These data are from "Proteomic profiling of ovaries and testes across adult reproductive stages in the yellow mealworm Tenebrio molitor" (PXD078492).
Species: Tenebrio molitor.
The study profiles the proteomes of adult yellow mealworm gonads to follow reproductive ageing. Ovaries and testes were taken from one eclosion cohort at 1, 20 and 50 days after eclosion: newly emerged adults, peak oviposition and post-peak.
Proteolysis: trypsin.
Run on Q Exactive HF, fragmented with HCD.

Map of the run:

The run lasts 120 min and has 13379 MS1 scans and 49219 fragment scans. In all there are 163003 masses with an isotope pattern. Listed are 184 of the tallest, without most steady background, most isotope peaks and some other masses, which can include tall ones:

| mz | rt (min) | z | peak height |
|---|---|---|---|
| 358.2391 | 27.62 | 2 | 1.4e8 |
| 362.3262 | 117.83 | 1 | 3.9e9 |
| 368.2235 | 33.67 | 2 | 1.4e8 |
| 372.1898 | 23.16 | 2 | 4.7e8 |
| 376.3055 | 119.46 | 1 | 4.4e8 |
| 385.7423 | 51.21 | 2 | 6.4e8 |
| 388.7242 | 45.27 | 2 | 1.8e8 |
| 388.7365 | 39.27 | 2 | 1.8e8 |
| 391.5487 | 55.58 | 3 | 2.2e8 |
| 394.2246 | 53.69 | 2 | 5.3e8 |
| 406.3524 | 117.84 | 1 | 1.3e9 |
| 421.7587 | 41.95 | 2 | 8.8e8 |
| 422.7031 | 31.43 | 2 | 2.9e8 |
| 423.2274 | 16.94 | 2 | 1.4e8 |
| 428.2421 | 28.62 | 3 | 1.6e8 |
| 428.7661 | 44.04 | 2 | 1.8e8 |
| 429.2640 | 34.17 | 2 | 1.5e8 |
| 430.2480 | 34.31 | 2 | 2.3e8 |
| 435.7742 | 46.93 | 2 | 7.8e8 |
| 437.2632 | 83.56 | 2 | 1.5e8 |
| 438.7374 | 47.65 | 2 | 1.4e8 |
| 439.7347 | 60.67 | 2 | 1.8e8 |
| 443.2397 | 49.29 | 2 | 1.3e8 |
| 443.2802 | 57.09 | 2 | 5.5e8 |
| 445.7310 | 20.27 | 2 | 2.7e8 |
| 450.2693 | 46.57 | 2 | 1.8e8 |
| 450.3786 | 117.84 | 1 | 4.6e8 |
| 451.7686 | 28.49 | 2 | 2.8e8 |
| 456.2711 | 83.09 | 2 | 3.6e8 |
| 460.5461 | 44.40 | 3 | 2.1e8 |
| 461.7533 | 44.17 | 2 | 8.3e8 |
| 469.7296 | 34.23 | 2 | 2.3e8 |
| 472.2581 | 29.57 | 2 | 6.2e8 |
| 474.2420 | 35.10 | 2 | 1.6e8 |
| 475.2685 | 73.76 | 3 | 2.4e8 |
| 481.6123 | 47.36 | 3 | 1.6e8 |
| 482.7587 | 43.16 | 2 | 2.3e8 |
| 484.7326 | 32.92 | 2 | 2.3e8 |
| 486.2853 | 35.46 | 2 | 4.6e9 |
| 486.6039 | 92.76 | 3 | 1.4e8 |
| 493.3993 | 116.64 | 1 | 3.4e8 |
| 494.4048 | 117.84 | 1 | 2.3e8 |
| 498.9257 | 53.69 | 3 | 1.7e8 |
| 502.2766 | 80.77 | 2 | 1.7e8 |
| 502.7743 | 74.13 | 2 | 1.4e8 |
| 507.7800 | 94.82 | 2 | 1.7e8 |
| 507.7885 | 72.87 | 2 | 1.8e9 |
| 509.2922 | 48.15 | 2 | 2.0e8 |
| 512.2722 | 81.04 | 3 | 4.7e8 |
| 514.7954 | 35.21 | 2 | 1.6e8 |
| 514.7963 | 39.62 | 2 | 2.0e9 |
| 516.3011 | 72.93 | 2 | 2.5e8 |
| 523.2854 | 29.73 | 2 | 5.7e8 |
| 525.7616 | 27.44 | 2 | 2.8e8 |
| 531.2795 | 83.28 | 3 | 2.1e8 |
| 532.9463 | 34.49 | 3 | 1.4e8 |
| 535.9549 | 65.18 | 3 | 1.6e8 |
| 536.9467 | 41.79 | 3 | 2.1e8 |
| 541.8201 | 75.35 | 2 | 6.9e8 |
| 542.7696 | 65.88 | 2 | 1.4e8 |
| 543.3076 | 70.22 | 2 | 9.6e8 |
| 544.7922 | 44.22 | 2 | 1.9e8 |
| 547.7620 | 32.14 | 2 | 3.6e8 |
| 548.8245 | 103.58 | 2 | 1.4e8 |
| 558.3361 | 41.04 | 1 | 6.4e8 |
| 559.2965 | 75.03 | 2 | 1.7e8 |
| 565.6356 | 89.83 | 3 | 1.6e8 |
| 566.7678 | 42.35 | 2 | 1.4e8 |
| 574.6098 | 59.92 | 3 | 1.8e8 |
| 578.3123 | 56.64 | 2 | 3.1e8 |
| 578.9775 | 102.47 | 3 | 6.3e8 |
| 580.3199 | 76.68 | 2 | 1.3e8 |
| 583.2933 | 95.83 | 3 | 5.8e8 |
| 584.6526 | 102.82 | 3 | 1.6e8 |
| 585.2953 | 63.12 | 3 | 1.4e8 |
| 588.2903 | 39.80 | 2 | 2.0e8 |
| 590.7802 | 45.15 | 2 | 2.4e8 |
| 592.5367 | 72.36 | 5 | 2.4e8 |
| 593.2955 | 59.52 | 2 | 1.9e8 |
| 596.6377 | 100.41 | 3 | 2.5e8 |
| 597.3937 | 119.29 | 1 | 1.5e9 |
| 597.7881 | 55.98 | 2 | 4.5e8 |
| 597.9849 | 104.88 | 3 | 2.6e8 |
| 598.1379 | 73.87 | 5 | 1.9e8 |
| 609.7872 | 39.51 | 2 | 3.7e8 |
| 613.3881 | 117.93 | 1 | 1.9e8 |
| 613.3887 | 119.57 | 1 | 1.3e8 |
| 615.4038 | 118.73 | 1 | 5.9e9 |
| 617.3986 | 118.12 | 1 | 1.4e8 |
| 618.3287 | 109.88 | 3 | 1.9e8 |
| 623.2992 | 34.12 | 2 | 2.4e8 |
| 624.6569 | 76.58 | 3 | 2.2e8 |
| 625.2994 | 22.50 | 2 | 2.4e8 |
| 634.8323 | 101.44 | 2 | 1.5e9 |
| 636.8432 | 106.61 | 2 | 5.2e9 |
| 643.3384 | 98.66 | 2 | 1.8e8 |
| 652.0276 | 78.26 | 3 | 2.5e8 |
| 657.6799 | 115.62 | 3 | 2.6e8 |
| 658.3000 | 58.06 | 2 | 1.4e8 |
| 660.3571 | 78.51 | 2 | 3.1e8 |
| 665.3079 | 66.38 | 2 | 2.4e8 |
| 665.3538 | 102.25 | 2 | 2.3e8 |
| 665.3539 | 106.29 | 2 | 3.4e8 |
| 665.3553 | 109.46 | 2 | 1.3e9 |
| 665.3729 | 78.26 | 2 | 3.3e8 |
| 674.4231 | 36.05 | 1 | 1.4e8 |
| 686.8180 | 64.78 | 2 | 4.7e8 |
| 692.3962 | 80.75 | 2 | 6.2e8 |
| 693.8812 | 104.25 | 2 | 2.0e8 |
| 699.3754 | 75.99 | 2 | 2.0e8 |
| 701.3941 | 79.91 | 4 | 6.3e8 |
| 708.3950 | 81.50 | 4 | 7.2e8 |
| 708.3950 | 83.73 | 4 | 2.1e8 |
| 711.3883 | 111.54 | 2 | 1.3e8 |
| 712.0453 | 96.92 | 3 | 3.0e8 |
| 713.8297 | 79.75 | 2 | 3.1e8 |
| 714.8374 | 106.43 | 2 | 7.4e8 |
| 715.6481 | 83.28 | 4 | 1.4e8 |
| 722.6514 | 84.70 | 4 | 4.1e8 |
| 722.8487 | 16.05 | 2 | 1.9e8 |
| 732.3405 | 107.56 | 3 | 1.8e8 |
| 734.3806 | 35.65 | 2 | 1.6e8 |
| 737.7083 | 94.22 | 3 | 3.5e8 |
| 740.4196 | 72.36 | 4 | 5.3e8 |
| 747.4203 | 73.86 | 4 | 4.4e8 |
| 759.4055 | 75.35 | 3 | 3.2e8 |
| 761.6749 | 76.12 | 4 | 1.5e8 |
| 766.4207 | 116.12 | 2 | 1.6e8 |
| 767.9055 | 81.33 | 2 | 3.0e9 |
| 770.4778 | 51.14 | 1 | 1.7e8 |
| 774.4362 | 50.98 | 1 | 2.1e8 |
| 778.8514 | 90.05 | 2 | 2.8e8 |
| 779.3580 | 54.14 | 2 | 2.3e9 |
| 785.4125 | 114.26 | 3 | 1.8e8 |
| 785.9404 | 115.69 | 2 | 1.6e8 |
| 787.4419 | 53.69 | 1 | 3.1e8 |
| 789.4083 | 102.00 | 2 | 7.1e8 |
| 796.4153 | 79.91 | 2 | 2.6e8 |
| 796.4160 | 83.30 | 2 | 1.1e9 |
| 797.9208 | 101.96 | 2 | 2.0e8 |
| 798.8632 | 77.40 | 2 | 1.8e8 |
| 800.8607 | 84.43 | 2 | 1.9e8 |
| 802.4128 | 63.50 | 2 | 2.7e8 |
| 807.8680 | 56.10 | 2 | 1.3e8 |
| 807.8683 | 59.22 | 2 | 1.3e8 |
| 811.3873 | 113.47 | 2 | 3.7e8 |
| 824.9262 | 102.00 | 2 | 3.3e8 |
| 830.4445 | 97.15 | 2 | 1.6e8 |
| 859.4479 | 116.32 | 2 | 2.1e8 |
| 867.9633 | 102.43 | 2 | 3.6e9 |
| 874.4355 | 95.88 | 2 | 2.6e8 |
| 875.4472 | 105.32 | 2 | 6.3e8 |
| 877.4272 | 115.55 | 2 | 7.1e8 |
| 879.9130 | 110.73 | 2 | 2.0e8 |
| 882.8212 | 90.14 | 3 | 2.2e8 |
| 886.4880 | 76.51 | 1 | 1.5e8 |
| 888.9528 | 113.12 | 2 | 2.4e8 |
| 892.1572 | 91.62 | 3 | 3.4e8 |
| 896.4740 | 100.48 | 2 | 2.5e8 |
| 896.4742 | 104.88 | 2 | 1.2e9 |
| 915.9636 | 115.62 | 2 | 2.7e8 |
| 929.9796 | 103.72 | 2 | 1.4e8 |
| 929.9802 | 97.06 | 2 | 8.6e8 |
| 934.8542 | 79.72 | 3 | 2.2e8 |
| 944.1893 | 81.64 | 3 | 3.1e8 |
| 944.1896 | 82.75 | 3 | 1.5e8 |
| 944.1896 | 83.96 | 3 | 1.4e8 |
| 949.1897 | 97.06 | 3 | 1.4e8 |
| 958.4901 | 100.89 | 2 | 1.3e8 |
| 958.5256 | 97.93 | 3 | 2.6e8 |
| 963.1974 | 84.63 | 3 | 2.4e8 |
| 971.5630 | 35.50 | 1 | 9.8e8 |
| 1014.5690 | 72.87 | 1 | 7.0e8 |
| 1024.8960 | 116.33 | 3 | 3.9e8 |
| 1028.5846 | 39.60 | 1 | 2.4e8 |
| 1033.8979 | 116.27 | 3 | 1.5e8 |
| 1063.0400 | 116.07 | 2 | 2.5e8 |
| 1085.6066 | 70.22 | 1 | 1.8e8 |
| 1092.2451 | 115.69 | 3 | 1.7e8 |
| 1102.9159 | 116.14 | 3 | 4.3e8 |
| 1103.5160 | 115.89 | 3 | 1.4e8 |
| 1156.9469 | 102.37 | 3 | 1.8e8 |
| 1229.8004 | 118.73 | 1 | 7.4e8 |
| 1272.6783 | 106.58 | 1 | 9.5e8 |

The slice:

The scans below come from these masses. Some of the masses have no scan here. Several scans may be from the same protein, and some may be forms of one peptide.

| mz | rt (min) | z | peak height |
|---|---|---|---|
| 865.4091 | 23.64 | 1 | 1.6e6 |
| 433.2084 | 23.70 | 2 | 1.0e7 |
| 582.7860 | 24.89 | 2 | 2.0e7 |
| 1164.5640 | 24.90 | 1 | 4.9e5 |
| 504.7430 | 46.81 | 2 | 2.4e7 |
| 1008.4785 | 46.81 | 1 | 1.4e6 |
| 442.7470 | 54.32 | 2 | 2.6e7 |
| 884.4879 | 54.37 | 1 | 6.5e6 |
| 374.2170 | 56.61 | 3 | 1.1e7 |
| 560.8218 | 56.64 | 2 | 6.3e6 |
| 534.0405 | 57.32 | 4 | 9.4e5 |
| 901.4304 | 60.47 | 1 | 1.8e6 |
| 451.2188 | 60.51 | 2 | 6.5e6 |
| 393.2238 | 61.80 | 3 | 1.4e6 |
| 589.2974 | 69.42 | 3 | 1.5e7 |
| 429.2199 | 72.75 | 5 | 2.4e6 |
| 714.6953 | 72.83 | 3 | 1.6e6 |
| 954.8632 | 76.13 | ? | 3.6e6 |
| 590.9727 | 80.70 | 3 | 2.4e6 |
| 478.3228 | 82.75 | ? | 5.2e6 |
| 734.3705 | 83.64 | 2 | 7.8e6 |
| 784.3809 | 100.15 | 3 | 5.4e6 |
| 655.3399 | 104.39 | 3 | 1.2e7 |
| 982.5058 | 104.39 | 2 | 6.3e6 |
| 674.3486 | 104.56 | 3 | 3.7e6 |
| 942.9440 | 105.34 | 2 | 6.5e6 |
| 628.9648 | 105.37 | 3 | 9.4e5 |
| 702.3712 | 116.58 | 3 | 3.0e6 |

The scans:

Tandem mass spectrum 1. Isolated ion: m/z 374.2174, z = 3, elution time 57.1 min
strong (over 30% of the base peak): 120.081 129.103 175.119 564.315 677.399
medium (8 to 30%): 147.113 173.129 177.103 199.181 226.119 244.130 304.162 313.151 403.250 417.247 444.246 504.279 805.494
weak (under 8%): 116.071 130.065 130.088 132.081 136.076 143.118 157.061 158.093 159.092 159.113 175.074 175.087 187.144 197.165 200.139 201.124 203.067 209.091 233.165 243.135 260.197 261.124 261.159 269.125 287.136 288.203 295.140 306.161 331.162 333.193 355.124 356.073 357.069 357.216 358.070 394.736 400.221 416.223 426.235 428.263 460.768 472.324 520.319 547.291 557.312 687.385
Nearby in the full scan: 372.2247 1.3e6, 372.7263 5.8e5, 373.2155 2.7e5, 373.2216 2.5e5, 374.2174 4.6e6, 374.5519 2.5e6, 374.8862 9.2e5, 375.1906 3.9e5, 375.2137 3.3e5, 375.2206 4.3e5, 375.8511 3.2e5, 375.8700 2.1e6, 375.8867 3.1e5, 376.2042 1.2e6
Fragment ions: {"175.12": "y1", "304.16": "y2", "417.25": "y3", "564.32": "y4", "677.40": "y5", "805.49": "y6", "403.25": "y6^2+", "460.77": "y7^2+", "504.28": "y8^2+", "201.12": "b2", "444.25": "b4", "158.09": "y1-NH3", "287.14": "y2-NH3", "400.22": "y3-NH3", "547.29": "y4-NH3", "394.74": "y6-NH3^2+", "426.24": "b4-H2O", "173.13": "a2", "203.07": "internal SD", "233.17": "internal IF-CO", "243.14": "internal LE", "244.13": "internal DK", "261.16": "internal IF", "313.15": "internal SDK-H2O", "331.16": "internal SDK", "357.22": "internal DKI", "120.08": "Imm-F"}
Rank 1: LSDKIFLER
Match confidence: 99%
From: Uncharacterized protein (GEV33_011200, A0A8J6HC23)

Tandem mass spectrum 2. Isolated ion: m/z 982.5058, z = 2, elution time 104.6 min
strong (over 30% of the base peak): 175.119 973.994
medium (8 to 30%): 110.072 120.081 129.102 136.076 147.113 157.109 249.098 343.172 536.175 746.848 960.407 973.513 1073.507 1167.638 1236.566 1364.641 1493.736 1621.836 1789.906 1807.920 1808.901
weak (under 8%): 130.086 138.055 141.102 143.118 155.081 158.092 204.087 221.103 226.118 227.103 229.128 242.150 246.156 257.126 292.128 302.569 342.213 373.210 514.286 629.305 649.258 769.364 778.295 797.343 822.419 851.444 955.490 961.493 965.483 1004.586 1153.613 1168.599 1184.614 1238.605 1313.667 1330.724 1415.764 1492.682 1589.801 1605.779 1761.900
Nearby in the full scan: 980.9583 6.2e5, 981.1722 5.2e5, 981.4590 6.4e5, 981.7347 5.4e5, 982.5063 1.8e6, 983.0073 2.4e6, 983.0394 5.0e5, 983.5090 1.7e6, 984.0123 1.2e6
Fragment ions: {"175.12": "y1", "246.16": "y2", "1004.59": "y8", "1167.64": "y9", "1330.72": "y10", "1621.84": "y12", "1807.92": "y14", "343.17": "b3", "797.34": "b6", "960.41": "b7", "1073.51": "b8", "1236.57": "b9", "1364.64": "b10", "1492.68": "b11", "746.85": "b11^2+", "1605.78": "b12", "1789.91": "b14", "157.11": "y1-H2O", "158.09": "y1-NH3", "229.13": "y2-NH3", "342.21": "y3-NH3", "1313.67": "y10-NH3", "769.36": "a6", "1761.90": "a14", "973.51": "prec-H2O^2+", "973.99": "prec-NH3^2+", "242.15": "internal QL", "257.13": "internal QQ", "292.13": "internal QY", "136.08": "Imm-Y"}
Rank 1: RGEQYYYLYQQLLAR
Match confidence: 99%
From: Uncharacterized protein (GEV33_011200, A0A8J6HC23)

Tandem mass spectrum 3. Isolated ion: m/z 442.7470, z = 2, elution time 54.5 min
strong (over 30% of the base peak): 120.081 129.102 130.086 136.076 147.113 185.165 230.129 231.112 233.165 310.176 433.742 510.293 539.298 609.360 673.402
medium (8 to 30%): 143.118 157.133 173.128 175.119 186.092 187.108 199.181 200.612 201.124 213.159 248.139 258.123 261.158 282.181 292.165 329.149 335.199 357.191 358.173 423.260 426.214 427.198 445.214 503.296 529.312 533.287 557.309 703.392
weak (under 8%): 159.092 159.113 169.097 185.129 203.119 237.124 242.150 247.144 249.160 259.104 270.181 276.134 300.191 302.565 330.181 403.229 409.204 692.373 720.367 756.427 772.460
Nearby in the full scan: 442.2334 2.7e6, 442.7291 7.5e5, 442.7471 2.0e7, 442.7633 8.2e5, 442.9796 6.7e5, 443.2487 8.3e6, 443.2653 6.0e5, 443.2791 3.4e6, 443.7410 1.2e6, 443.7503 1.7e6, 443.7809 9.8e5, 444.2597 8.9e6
Fragment ions: {"147.11": "y1", "310.18": "y2", "423.26": "y3", "510.29": "y4", "609.36": "y5", "756.43": "y6", "276.13": "b2", "129.10": "y1-H2O", "130.09": "y1-NH3", "292.17": "y2-H2O", "258.12": "b2-H2O", "357.19": "b3-H2O", "358.17": "b3-NH3", "557.31": "b5-H2O", "720.37": "b6-H2O", "248.14": "a2", "433.74": "prec-H2O^2+", "159.11": "internal VS-CO", "169.10": "internal VS-H2O", "173.13": "internal SL-CO", "187.11": "internal VS", "201.12": "internal SL", "247.14": "internal FV", "282.18": "internal VSL-H2O", "300.19": "internal VSL", "120.08": "Imm-F", "136.08": "Imm-Y"}
Rank 1: QFVSLYK
Match confidence: 99%
From: Uncharacterized protein (GEV33_011200, A0A8J6HC23)

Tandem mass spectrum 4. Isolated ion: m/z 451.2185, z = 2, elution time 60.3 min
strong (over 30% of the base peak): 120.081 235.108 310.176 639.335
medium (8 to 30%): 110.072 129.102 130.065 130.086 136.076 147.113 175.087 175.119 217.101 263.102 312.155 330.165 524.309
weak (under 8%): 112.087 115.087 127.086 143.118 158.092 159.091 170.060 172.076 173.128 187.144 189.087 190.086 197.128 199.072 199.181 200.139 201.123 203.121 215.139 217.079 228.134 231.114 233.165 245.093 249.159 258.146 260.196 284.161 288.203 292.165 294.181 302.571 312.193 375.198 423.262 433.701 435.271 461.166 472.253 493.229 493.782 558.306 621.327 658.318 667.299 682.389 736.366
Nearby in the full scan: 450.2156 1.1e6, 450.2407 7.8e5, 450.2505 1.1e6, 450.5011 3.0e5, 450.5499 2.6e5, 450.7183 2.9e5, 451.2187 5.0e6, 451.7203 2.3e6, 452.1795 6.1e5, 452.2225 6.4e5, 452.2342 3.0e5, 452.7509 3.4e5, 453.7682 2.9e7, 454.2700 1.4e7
Fragment ions: {"147.11": "y1", "310.18": "y2", "423.26": "y3", "524.31": "y4", "639.34": "y5", "263.10": "b2", "129.10": "y1-H2O", "130.09": "y1-NH3", "292.17": "y2-H2O", "621.33": "y5-H2O", "245.09": "b2-H2O", "461.17": "b4-H2O", "235.11": "a2", "187.14": "internal TL-CO", "197.13": "internal TL-H2O", "215.14": "internal TL", "312.16": "internal DTL-H2O", "330.17": "internal DTL", "493.23": "internal DTLY", "120.08": "Imm-F", "136.08": "Imm-Y"}
Rank 1: DFDTLYK
Match confidence: 99%
From: Uncharacterized protein (GEV33_011200, A0A8J6HC23)

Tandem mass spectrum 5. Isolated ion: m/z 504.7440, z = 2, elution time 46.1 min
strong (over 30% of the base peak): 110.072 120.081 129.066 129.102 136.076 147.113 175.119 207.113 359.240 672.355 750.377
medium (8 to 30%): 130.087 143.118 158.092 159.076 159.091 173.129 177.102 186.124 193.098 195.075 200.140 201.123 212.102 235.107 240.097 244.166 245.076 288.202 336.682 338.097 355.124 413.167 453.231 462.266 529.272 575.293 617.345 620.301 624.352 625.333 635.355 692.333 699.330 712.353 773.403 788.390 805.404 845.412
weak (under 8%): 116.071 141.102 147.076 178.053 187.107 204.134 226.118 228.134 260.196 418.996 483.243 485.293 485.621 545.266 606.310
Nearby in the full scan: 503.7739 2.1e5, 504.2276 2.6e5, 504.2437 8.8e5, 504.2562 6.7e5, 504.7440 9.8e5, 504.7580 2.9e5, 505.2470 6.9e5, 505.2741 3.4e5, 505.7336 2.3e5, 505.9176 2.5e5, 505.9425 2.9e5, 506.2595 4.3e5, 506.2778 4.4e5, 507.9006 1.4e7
Fragment ions: {"175.12": "y1", "288.20": "y2", "462.27": "y4", "625.33": "y5", "788.39": "y6", "845.41": "y7", "158.09": "y1-NH3", "193.10": "a2", "136.08": "Imm-Y"}
Rank 1: YGYYSSLR
Match confidence: 99%
From: Uncharacterized protein (GEV33_011200, A0A8J6HC23)

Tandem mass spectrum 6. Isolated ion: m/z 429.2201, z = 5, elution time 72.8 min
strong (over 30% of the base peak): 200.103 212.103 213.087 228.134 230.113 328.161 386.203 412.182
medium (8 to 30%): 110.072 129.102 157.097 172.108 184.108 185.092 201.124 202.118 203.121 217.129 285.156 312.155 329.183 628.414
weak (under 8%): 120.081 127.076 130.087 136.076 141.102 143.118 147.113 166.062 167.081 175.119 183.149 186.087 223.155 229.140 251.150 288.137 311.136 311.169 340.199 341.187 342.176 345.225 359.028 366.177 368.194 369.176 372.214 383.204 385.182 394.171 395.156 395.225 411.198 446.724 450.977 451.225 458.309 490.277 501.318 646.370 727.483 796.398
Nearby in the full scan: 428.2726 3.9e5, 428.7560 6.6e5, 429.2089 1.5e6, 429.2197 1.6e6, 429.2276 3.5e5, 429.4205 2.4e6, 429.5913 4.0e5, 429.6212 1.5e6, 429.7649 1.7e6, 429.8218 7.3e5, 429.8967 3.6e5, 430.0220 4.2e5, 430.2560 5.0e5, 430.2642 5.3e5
Fragment ions: no assignments
Rank 1: no reliable match

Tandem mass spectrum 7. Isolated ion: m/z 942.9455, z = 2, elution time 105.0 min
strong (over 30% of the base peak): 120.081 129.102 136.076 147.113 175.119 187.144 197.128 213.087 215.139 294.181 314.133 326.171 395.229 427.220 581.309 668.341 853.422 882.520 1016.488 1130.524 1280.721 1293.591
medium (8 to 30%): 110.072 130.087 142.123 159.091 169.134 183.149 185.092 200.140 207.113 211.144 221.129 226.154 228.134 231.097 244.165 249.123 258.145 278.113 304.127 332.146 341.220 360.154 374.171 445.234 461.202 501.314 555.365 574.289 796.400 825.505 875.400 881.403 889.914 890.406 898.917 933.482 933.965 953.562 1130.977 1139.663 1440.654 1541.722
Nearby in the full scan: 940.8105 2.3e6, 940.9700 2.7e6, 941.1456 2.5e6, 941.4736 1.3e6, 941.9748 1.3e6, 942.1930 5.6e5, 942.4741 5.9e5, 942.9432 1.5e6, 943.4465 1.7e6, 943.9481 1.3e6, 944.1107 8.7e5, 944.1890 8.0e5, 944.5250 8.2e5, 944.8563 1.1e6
Fragment ions: {"147.11": "y1", "294.18": "y2", "395.23": "y3", "581.31": "y4", "668.34": "y5", "796.40": "y6", "853.42": "y7", "427.22": "y7^2+", "1016.49": "y8", "1130.52": "y9", "1293.59": "y10", "1440.65": "y11", "1541.72": "y12", "215.14": "b2", "445.23": "b4", "129.10": "y1-H2O", "130.09": "y1-NH3", "197.13": "b2-H2O", "326.17": "b3-H2O", "574.29": "b5-H2O", "187.14": "a2", "213.09": "internal TE-H2O", "221.13": "internal TF-CO", "231.10": "internal TE", "249.12": "internal TF", "278.11": "internal YN", "314.13": "internal TET-H2O", "332.15": "internal TET", "120.08": "Imm-F", "136.08": "Imm-Y", "159.09": "Imm-W"}
Rank 1: LTETFYNYGQSWTFK
Match confidence: 99%
From: Uncharacterized protein (GEV33_011200, A0A8J6HC23)

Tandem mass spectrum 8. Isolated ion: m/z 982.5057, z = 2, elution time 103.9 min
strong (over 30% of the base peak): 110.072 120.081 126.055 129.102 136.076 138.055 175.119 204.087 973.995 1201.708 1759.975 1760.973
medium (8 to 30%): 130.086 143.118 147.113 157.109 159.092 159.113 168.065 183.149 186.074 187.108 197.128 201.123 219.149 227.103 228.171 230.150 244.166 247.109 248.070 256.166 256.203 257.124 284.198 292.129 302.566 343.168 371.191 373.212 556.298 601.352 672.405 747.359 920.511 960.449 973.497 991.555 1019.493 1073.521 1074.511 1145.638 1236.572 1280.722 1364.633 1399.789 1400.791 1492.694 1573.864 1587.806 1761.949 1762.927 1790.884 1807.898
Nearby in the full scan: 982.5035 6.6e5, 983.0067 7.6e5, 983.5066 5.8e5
The same precursor as scan 2. Recurring here: that scan's b3, b8, b9, b10, b11, y1 and y14.
Fragment ions: {"175.12": "y1", "1807.90": "y14", "343.17": "b3", "1073.52": "b8", "1236.57": "b9", "1364.63": "b10", "1492.69": "b11", "157.11": "y1-H2O", "1790.88": "y14-NH3", "973.50": "prec-H2O^2+", "974.00": "prec-NH3^2+", "136.08": "Imm-Y"}
Rank 1: RGEQYYYLYQQLLAR
Match confidence: 99%
From: Uncharacterized protein (GEV33_011200, A0A8J6HC23)

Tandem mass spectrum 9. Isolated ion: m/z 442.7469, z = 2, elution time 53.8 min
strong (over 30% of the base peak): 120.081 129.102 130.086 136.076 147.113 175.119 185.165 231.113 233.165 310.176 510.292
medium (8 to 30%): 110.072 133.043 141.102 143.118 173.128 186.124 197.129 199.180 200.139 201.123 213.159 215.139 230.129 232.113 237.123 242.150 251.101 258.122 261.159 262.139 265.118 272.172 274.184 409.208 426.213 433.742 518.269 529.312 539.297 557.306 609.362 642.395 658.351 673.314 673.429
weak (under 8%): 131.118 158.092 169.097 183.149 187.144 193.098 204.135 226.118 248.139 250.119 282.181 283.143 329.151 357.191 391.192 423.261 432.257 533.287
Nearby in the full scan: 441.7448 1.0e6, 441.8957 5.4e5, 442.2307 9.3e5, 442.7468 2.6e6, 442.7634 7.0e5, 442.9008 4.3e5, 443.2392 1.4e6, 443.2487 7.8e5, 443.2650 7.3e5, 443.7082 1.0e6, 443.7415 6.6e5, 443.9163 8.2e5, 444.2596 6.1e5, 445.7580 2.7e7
The same precursor as scan 3. Shared peaks include scan 3's y1, y2, y3, y4 and y5.
Fragment ions: {"147.11": "y1", "310.18": "y2", "423.26": "y3", "510.29": "y4", "609.36": "y5", "129.10": "y1-H2O", "130.09": "y1-NH3", "258.12": "b2-H2O", "357.19": "b3-H2O", "557.31": "b5-H2O", "248.14": "a2", "433.74": "prec-H2O^2+", "120.08": "Imm-F", "136.08": "Imm-Y"}
Rank 1: QFVSLYK
Match confidence: 99%
From: Uncharacterized protein (GEV33_011200, A0A8J6HC23)

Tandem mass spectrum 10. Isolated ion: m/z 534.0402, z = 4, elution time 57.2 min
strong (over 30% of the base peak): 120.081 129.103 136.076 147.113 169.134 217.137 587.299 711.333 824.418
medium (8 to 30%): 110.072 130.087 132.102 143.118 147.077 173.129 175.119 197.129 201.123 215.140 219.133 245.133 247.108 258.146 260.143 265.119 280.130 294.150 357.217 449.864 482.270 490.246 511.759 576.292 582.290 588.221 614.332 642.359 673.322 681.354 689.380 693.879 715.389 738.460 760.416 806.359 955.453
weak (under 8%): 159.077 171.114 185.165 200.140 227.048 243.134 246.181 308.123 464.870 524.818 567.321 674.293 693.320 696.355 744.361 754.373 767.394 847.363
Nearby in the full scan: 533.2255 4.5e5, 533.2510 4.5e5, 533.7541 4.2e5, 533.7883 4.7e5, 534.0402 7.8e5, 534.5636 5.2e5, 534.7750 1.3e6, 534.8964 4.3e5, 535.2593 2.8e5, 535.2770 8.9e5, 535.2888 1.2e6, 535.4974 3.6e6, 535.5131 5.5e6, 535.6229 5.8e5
Fragment ions: no assignments
Rank 1: unknown

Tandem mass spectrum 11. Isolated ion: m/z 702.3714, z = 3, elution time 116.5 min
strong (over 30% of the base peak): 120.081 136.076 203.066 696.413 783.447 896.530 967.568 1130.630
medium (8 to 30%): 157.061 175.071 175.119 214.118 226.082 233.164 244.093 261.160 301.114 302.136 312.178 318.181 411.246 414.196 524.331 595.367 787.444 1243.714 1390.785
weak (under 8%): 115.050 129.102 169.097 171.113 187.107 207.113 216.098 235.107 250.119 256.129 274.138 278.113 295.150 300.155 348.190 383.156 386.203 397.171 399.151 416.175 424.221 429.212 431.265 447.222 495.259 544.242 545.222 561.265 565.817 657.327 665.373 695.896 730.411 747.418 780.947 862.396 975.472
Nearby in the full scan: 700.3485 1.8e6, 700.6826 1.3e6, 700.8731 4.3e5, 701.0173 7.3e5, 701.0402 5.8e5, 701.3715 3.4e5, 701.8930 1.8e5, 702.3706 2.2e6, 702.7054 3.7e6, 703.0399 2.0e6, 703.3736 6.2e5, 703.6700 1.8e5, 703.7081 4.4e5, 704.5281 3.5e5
Fragment ions: {"175.12": "y1", "312.18": "y2", "411.25": "y3", "524.33": "y4", "595.37": "y5", "696.41": "y6", "783.45": "y7", "896.53": "y8", "967.57": "y9", "1130.63": "y10", "565.82": "y10^2+", "1243.71": "y11", "1390.79": "y12", "695.90": "y12^2+", "780.95": "y14^2+", "203.07": "b2", "302.14": "b3", "416.18": "b4", "545.22": "b5", "862.40": "b8", "975.47": "b9", "295.15": "y2-NH3", "399.15": "b4-NH3", "175.07": "a2", "274.14": "a3", "171.11": "internal GL", "207.11": "internal YA-CO", "214.12": "internal VN", "216.10": "internal NE-CO", "226.08": "internal NE-H2O", "233.16": "internal LF-CO", "235.11": "internal YA", "244.09": "internal NE", "261.16": "internal LF", "300.16": "internal EGL", "301.11": "internal NEG", "318.18": "internal GLF", "348.19": "internal LYA", "414.20": "internal NEGL", "424.22": "internal FLY", "431.27": "internal GLFL", "447.22": "internal EGLF", "495.26": "internal FLYA", "120.08": "Imm-F", "136.08": "Imm-Y"}
Rank 1: SDVNEGLFLYALSTALVHR
Match confidence: 99%
From: Uncharacterized protein (GEV33_011200, A0A8J6HC23)

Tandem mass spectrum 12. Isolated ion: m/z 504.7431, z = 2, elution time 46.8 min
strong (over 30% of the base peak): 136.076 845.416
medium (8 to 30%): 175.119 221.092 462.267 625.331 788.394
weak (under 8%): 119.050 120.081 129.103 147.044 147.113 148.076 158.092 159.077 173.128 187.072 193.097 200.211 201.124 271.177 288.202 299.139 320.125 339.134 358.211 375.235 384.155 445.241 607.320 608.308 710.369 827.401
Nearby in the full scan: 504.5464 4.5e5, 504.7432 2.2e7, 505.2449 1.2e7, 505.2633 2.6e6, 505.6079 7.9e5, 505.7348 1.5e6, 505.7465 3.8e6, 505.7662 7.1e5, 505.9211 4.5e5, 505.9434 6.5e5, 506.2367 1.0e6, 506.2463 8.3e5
The same precursor as scan 5. Shared peaks include scan 5's y1, y2, y4, y5, y6 and y7.
Fragment ions: {"175.12": "y1", "288.20": "y2", "375.24": "y3", "462.27": "y4", "625.33": "y5", "788.39": "y6", "845.42": "y7", "221.09": "b2", "384.16": "b3", "158.09": "y1-NH3", "271.18": "y2-NH3", "358.21": "y3-NH3", "445.24": "y4-NH3", "607.32": "y5-H2O", "608.31": "y5-NH3", "827.40": "y7-H2O", "193.10": "a2", "173.13": "internal SL-CO", "201.12": "internal SL", "136.08": "Imm-Y"}
Rank 1: YGYYSSLR
Match confidence: 99%
From: Uncharacterized protein (GEV33_011200, A0A8J6HC23)

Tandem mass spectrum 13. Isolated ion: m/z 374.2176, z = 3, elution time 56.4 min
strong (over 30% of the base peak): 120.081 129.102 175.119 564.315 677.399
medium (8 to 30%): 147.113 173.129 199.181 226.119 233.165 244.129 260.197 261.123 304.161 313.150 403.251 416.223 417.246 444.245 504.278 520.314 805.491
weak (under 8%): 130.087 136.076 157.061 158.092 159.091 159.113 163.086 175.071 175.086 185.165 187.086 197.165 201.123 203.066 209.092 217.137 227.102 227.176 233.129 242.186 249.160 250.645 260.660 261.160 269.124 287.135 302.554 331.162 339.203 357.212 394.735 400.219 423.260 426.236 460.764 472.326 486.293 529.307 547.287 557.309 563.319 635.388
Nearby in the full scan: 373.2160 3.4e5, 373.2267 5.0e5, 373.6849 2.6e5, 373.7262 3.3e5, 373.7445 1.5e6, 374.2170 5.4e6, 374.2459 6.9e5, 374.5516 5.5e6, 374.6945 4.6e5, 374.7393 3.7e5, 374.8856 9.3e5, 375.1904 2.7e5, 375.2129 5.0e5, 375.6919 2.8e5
The same precursor as scan 1. Shared peaks include scan 1's y2, y3, y4, y5, y6, y6^2+, y7^2+ and y8^2+.
Fragment ions: {"175.12": "y1", "304.16": "y2", "417.25": "y3", "564.32": "y4", "677.40": "y5", "339.20": "y5^2+", "805.49": "y6", "403.25": "y6^2+", "460.76": "y7^2+", "504.28": "y8^2+", "201.12": "b2", "444.25": "b4", "158.09": "y1-NH3", "287.14": "y2-NH3", "400.22": "y3-NH3", "547.29": "y4-NH3", "394.74": "y6-NH3^2+", "426.24": "b4-H2O", "173.13": "a2", "175.07": "internal SD-CO", "203.07": "internal SD", "233.17": "internal IF-CO", "242.19": "internal KI", "244.13": "internal DK", "261.16": "internal IF", "313.15": "internal SDK-H2O", "331.16": "internal SDK", "357.21": "internal DKI", "120.08": "Imm-F"}
Rank 1: LSDKIFLER
Match confidence: 99%
From: Uncharacterized protein (GEV33_011200, A0A8J6HC23)

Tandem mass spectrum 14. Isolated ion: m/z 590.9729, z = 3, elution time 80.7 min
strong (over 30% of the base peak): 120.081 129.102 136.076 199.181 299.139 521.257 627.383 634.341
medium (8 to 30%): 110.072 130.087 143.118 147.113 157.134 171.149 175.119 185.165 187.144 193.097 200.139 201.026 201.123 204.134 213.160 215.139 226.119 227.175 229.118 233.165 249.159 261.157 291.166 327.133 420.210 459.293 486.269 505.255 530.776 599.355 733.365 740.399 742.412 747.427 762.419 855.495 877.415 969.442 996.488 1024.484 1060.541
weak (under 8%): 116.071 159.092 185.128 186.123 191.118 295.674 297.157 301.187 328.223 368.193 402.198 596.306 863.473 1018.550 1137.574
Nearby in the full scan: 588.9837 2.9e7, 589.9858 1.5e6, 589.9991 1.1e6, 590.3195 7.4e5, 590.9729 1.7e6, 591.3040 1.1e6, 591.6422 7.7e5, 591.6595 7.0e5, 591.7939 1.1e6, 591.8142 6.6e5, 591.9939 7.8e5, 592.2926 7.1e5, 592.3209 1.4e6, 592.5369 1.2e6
Fragment ions: {"147.11": "y1", "204.13": "y2", "291.17": "y3", "420.21": "y4", "521.26": "y5", "634.34": "y6", "747.43": "y7", "505.26": "b4", "733.37": "b6", "877.42": "b8", "1024.48": "b9", "1137.57": "b10", "129.10": "y1-H2O", "130.09": "y1-NH3", "186.12": "y2-H2O", "402.20": "y4-H2O", "996.49": "a9", "328.22": "internal LLT", "120.08": "Imm-F"}
Rank 1: FRNSIDSGFLLTESGK
Match confidence: 99%
From: Uncharacterized protein (GEV33_011200, A0A8J6HC23)

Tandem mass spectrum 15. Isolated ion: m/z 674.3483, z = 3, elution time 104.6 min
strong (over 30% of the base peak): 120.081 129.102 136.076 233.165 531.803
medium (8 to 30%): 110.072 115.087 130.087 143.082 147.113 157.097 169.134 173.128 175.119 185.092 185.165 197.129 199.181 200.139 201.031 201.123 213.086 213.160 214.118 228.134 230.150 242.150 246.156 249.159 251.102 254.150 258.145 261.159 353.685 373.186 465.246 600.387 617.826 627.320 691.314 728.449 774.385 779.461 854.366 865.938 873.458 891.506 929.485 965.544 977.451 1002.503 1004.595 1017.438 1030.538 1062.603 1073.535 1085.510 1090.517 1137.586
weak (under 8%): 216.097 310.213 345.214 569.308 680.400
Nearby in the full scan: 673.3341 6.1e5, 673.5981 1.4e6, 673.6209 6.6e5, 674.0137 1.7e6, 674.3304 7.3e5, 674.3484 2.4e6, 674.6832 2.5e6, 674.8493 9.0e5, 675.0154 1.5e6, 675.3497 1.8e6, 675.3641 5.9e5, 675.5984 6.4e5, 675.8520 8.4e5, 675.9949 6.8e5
Fragment ions: {"175.12": "y1", "246.16": "y2", "600.39": "y5", "728.45": "y6", "891.51": "y7", "1004.60": "y8", "691.31": "b5", "854.37": "b6", "1017.44": "b7", "136.08": "Imm-Y"}
Rank 1: (cam)-RGEQYYYLYQQLLAR
Match confidence: 40%
Alternative assignments: RGE(cam)QYYYLYQQLLAR (prob. 20%)
From: Uncharacterized protein (GEV33_011200, A0A8J6HC23), if the peptide is right

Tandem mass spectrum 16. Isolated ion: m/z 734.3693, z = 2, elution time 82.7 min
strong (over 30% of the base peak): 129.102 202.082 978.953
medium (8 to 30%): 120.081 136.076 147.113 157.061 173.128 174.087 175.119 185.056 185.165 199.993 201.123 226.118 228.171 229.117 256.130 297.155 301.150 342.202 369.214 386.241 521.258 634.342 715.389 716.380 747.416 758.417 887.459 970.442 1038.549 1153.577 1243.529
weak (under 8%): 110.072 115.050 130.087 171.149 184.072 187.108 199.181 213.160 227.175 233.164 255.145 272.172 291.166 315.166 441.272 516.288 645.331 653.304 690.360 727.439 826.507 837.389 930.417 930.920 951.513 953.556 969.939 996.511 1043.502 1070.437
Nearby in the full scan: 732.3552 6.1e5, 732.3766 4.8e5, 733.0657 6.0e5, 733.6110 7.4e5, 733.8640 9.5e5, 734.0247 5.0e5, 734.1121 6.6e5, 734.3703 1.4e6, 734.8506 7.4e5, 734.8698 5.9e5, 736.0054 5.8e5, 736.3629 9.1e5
Compared with scan 14, the neutral mass is about 303.17 Da lighter. Shared peaks include scan 14's y1, y3, y5 and y6. Shifted by that mass: scan 14's b4 to 202.08 (b2 here).
Fragment ions: {"147.11": "y1", "291.17": "y3", "521.26": "y5", "634.34": "y6", "951.51": "y9", "1038.55": "y10", "1153.58": "y11", "202.08": "b2", "315.17": "b3", "129.10": "y1-H2O", "130.09": "y1-NH3", "187.11": "y2-NH3", "184.07": "b2-H2O", "185.06": "b2-NH3", "297.16": "b3-H2O", "174.09": "a2", "120.08": "Imm-F"}
Rank 1: NSIDSGFLLTESGK
Match confidence: 99%
From: Uncharacterized protein (GEV33_011200, A0A8J6HC23)

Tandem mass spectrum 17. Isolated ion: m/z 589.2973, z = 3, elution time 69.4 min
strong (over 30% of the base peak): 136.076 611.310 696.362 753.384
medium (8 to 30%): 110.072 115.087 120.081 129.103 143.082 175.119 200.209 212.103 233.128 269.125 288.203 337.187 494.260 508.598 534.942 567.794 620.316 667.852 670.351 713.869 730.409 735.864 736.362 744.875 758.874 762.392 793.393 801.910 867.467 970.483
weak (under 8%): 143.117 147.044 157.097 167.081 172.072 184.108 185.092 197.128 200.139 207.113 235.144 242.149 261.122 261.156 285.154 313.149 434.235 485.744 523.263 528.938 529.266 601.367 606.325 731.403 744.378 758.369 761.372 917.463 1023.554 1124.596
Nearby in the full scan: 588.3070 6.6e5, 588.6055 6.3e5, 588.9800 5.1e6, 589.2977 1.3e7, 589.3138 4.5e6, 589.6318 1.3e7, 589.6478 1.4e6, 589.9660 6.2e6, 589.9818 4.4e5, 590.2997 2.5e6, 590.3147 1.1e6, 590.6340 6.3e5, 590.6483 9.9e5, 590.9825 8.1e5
Fragment ions: {"175.12": "y1", "523.26": "y4", "620.32": "y5", "494.26": "y8^2+", "567.79": "y9^2+", "611.31": "y10^2+", "667.85": "y11^2+", "696.36": "y12^2+", "753.38": "y13^2+", "801.91": "y14^2+", "534.94": "y14^3+", "261.12": "b2", "970.48": "y8-NH3", "485.74": "y8-NH3^2+", "744.38": "y13-H2O^2+", "744.88": "y13-NH3^2+", "793.39": "y14-NH3^2+", "233.13": "a2", "172.07": "internal NG", "184.11": "internal PN-CO", "212.10": "internal PN", "269.13": "internal PNG", "285.15": "internal NGL", "120.08": "Imm-F", "136.08": "Imm-Y"}
Rank 1: YPNGLSFPNRPNYAR
Match confidence: 99%
From: Uncharacterized protein (GEV33_011200, A0A8J6HC23)
Probably mixed in: AAVPSGASTGVHEALELR, 3+, precursor 588.98. Ions: b2 143.08, b3 242.15, y2 288.20, y5 601.37, y6 730.41, y7 867.47, y9 1023.55

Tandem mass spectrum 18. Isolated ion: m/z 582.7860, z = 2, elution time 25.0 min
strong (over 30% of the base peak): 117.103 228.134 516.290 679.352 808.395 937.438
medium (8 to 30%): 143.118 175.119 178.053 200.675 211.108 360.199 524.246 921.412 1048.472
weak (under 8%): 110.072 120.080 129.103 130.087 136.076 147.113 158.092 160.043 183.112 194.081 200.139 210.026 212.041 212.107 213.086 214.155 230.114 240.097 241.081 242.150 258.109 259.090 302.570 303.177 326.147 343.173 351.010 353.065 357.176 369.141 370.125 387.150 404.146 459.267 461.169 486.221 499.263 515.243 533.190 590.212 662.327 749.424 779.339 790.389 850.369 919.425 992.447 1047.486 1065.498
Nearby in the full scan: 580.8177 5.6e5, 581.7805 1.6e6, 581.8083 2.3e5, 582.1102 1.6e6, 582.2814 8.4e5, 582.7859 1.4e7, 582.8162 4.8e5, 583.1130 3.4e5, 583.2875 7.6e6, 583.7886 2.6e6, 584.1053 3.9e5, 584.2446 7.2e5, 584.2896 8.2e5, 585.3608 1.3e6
Fragment ions: {"175.12": "y1", "303.18": "y2", "360.20": "y3", "459.27": "y4", "516.29": "y5", "679.35": "y6", "808.40": "y7", "937.44": "y8", "1065.50": "y9", "228.13": "b2", "357.18": "b3", "486.22": "b4", "158.09": "y1-NH3", "343.17": "y3-NH3", "499.26": "y5-NH3", "662.33": "y6-NH3", "790.39": "y7-H2O", "919.43": "y8-H2O", "1047.49": "y9-H2O", "1048.47": "y9-NH3", "524.25": "y9-H2O^2+", "211.11": "b2-NH3", "200.14": "a2", "230.11": "internal QE-CO", "240.10": "internal QE-H2O", "241.08": "internal EE-H2O", "258.11": "internal QE", "259.09": "internal EE", "369.14": "internal QEE-H2O", "387.15": "internal QEE", "136.08": "Imm-Y"}
Rank 1: VQEEYGVGQR
Match confidence: 99%
From: Uncharacterized protein (GEV33_011200, A0A8J6HC23)

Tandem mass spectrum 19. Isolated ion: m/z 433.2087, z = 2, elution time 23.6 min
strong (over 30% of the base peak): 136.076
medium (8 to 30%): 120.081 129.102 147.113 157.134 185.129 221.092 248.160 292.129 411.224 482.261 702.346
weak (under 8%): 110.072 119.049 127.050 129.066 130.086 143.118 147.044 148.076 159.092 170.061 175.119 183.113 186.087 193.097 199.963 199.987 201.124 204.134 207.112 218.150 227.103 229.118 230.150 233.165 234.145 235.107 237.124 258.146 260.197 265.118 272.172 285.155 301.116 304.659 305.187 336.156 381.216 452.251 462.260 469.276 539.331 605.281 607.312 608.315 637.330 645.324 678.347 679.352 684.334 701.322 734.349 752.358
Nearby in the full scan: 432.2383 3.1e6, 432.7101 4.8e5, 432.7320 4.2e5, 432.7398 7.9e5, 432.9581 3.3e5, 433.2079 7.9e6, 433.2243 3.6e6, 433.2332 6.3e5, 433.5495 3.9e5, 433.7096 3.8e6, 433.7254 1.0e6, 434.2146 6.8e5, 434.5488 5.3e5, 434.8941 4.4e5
Fragment ions: {"147.11": "y1", "248.16": "y2", "411.22": "y3", "482.26": "y4", "645.32": "y5", "702.35": "y6", "221.09": "b2", "129.10": "y1-H2O", "130.09": "y1-NH3", "230.15": "y2-H2O", "684.33": "y6-H2O", "193.10": "a2", "207.11": "internal YA-CO", "235.11": "internal YA", "237.12": "internal YT-CO", "265.12": "internal YT", "292.13": "internal GYA", "336.16": "internal AYT", "136.08": "Imm-Y"}
Rank 1: YGYAYTK
Match confidence: 99%
From: Uncharacterized protein (GEV33_011200, A0A8J6HC23)

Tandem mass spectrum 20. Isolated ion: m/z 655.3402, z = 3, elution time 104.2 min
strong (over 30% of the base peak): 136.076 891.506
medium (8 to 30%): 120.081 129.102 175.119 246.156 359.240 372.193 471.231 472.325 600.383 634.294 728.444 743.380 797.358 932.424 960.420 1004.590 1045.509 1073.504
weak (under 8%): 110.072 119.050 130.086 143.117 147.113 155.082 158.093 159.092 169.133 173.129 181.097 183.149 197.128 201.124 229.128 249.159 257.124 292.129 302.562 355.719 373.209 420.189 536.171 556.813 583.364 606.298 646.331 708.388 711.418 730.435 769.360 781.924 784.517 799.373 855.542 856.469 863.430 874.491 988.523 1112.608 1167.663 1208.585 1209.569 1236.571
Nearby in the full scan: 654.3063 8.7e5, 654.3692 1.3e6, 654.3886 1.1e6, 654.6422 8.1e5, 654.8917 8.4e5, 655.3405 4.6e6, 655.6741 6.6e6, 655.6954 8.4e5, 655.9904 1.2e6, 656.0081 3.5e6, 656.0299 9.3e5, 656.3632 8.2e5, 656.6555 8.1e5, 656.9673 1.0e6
The same neutral mass as scan 2, in a different charge state and at about the same time. Recurring here: scan 2's b6, b7, b8, b9, y1, y2, y8 and y9.
Fragment ions: {"175.12": "y1", "246.16": "y2", "359.24": "y3", "472.33": "y4", "600.38": "y5", "728.44": "y6", "891.51": "y7", "1004.59": "y8", "1167.66": "y9", "471.23": "b4", "634.29": "b5", "797.36": "b6", "960.42": "b7", "1073.50": "b8", "1236.57": "b9", "158.09": "y1-NH3", "229.13": "y2-NH3", "711.42": "y6-NH3", "606.30": "a5", "769.36": "a6", "932.42": "a7", "1045.51": "a8", "257.12": "internal QQ", "292.13": "internal QY", "420.19": "internal YQQ", "136.08": "Imm-Y"}
Rank 1: RGEQYYYLYQQLLAR
Match confidence: 99%
From: Uncharacterized protein (GEV33_011200, A0A8J6HC23)

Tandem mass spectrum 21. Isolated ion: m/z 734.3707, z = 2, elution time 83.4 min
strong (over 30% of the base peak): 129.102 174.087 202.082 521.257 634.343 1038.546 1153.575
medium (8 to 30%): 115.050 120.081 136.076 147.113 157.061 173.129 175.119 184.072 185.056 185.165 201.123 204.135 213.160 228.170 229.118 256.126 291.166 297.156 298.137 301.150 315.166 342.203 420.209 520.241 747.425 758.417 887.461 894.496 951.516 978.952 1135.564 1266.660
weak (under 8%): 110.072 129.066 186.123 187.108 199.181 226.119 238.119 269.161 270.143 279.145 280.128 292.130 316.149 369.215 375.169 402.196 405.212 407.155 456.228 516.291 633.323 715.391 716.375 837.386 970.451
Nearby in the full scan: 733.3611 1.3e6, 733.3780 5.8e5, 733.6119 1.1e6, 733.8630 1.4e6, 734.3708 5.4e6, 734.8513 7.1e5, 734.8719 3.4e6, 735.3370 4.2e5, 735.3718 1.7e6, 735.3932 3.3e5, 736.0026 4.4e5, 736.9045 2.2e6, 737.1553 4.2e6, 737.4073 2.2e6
Same precursor as scan 16. Shared peaks include scan 16's b3, y1, y3, y5, y6, y9, y10 and y11.
Fragment ions: {"147.11": "y1", "204.14": "y2", "291.17": "y3", "420.21": "y4", "521.26": "y5", "634.34": "y6", "747.43": "y7", "894.50": "y8", "951.52": "y9", "1038.55": "y10", "1153.58": "y11", "1266.66": "y12", "202.08": "b2", "315.17": "b3", "129.10": "y1-H2O", "186.12": "y2-H2O", "187.11": "y2-NH3", "402.20": "y4-H2O", "1135.56": "y11-H2O", "184.07": "b2-H2O", "185.06": "b2-NH3", "297.16": "b3-H2O", "298.14": "b3-NH3", "174.09": "a2", "173.13": "internal SI-CO", "201.12": "internal SI", "229.12": "internal ID", "292.13": "internal SGF", "316.15": "internal SID", "405.21": "internal SGFL", "407.16": "internal DSGF", "120.08": "Imm-F"}
Rank 1: NSIDSGFLLTESGK
Match confidence: 99%
From: Uncharacterized protein (GEV33_011200, A0A8J6HC23)

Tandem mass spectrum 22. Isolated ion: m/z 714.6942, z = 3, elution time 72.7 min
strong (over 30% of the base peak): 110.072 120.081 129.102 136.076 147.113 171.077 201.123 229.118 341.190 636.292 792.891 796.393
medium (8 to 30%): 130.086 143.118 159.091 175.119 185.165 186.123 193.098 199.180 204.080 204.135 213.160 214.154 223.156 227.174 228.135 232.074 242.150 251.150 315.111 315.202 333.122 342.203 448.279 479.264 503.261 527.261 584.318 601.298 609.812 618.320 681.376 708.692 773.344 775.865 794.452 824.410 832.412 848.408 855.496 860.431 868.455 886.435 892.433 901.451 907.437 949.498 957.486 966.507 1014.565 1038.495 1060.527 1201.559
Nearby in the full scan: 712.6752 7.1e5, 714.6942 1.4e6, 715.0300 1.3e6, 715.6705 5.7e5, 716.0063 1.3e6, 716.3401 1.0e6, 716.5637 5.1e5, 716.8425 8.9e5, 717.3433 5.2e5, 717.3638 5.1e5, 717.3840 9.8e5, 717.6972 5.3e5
Fragment ions: {"147.11": "y1", "204.14": "y2", "341.19": "y3", "584.32": "y5", "796.39": "y7", "1038.50": "y9", "775.87": "y13^2+", "832.41": "y14^2+", "957.49": "y16^2+", "229.12": "b2", "342.20": "b3", "479.26": "b4", "868.46": "b7", "503.26": "b8^2+", "609.81": "b10^2+", "901.45": "b15^2+", "129.10": "y1-H2O", "130.09": "y1-NH3", "186.12": "y2-H2O", "907.44": "y8-NH3", "601.30": "b10-NH3^2+", "892.43": "b15-H2O^2+", "201.12": "a2", "708.69": "prec-H2O^3+", "199.18": "internal IL-CO", "223.16": "internal LH-CO", "227.17": "internal IL", "251.15": "internal LH", "527.26": "internal HLFE", "110.07": "Imm-H", "120.08": "Imm-F"}
Rank 1: DILHLFEHVNQPDKN(deam)HGK
Match confidence: 95%
From: Uncharacterized protein (GEV33_011200, A0A8J6HC23)

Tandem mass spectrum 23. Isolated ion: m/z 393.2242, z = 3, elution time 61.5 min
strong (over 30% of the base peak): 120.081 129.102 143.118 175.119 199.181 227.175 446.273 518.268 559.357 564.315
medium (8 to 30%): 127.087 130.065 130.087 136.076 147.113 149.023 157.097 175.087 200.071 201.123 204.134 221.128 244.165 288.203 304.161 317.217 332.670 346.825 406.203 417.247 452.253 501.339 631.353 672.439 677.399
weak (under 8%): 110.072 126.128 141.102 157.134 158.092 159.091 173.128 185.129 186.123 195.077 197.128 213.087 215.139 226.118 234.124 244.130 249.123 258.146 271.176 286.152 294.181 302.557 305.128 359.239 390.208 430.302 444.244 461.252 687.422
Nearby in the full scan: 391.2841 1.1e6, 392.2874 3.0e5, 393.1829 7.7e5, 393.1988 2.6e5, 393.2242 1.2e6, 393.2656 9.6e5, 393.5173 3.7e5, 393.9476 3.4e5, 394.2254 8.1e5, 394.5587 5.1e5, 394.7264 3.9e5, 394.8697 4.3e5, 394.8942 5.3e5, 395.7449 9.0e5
Compared with scan 13, this peptide measures about 57.02 Da heavier. Shared peaks include scan 13's y1, y2, y3, y4 and y5. Shifted by that mass: scan 13's b2 to 258.15.
Fragment ions: {"175.12": "y1", "304.16": "y2", "417.25": "y3", "564.32": "y4", "677.40": "y5", "258.15": "b2", "158.09": "y1-NH3", "286.15": "y2-H2O", "452.25": "y7-NH3^2+", "143.12": "a1", "444.24": "internal SDKI", "120.08": "Imm-F"}
Rank 1: (cam)-LSDKIFLER
Match confidence: 55%
Alternative assignments: LSD(cam)KIFLER (prob. 10%)
From: Uncharacterized protein (GEV33_011200, A0A8J6HC23), if the peptide is right

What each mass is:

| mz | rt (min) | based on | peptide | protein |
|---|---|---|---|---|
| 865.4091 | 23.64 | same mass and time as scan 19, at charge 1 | YGYAYTK | Uncharacterized protein (A0A8J6HC23) |
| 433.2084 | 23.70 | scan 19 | YGYAYTK | Uncharacterized protein (A0A8J6HC23) |
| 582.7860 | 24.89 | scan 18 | VQEEYGVGQR | Uncharacterized protein (A0A8J6HC23) |
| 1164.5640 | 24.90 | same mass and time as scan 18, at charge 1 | VQEEYGVGQR | Uncharacterized protein (A0A8J6HC23) |
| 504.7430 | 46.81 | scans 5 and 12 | YGYYSSLR | Uncharacterized protein (A0A8J6HC23) |
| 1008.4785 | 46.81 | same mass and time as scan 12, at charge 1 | YGYYSSLR | Uncharacterized protein (A0A8J6HC23) |
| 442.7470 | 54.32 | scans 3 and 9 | QFVSLYK | Uncharacterized protein (A0A8J6HC23) |
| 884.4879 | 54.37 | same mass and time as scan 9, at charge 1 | QFVSLYK | Uncharacterized protein (A0A8J6HC23) |
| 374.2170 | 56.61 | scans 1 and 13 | LSDKIFLER | Uncharacterized protein (A0A8J6HC23) |
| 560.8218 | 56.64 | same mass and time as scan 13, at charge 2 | LSDKIFLER | Uncharacterized protein (A0A8J6HC23) |
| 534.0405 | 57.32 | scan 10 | not assigned | - |
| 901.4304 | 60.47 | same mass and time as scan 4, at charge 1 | DFDTLYK | Uncharacterized protein (A0A8J6HC23) |
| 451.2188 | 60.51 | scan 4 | DFDTLYK | Uncharacterized protein (A0A8J6HC23) |
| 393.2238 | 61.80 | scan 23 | (cam)-LSDKIFLER (uncertain) | Uncharacterized protein (A0A8J6HC23), if the peptide is right |
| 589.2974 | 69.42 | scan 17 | YPNGLSFPNRPNYAR | Uncharacterized protein (A0A8J6HC23) |
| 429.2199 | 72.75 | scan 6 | not assigned | - |
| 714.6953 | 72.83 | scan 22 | DILHLFEHVNQPDKN(deam)HGK | Uncharacterized protein (A0A8J6HC23) |
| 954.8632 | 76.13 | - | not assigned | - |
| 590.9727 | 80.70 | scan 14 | FRNSIDSGFLLTESGK | Uncharacterized protein (A0A8J6HC23) |
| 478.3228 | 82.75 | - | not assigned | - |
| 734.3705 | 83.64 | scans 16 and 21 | NSIDSGFLLTESGK | Uncharacterized protein (A0A8J6HC23) |
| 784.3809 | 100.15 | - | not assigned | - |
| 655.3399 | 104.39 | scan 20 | RGEQYYYLYQQLLAR | Uncharacterized protein (A0A8J6HC23) |
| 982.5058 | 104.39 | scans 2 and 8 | RGEQYYYLYQQLLAR | Uncharacterized protein (A0A8J6HC23) |
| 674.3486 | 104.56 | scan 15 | (cam)-RGEQYYYLYQQLLAR (only a guess) | Uncharacterized protein (A0A8J6HC23), if the peptide is right |
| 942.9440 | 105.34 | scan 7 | LTETFYNYGQSWTFK | Uncharacterized protein (A0A8J6HC23) |
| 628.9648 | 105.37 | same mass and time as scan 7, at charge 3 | LTETFYNYGQSWTFK | Uncharacterized protein (A0A8J6HC23) |
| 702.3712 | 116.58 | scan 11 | SDVNEGLFLYALSTALVHR | Uncharacterized protein (A0A8J6HC23) |

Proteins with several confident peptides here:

- Scans 1, 2, 3, 4, 5, 7, 8, 9, 11, 12, 13, 14, 16, 17, 18, 19, 20, 21 and 22: 13 peptides of Uncharacterized protein (GEV33_011200, A0A8J6HC23). These scans cover residues 750-759, 763-771, 774-791, 810-816, 849-855, 862-880, 977-991, 1015-1052, 1055-1061 and 1069-1084 of its 1431 residues. Scans 15 and 23 may belong here too.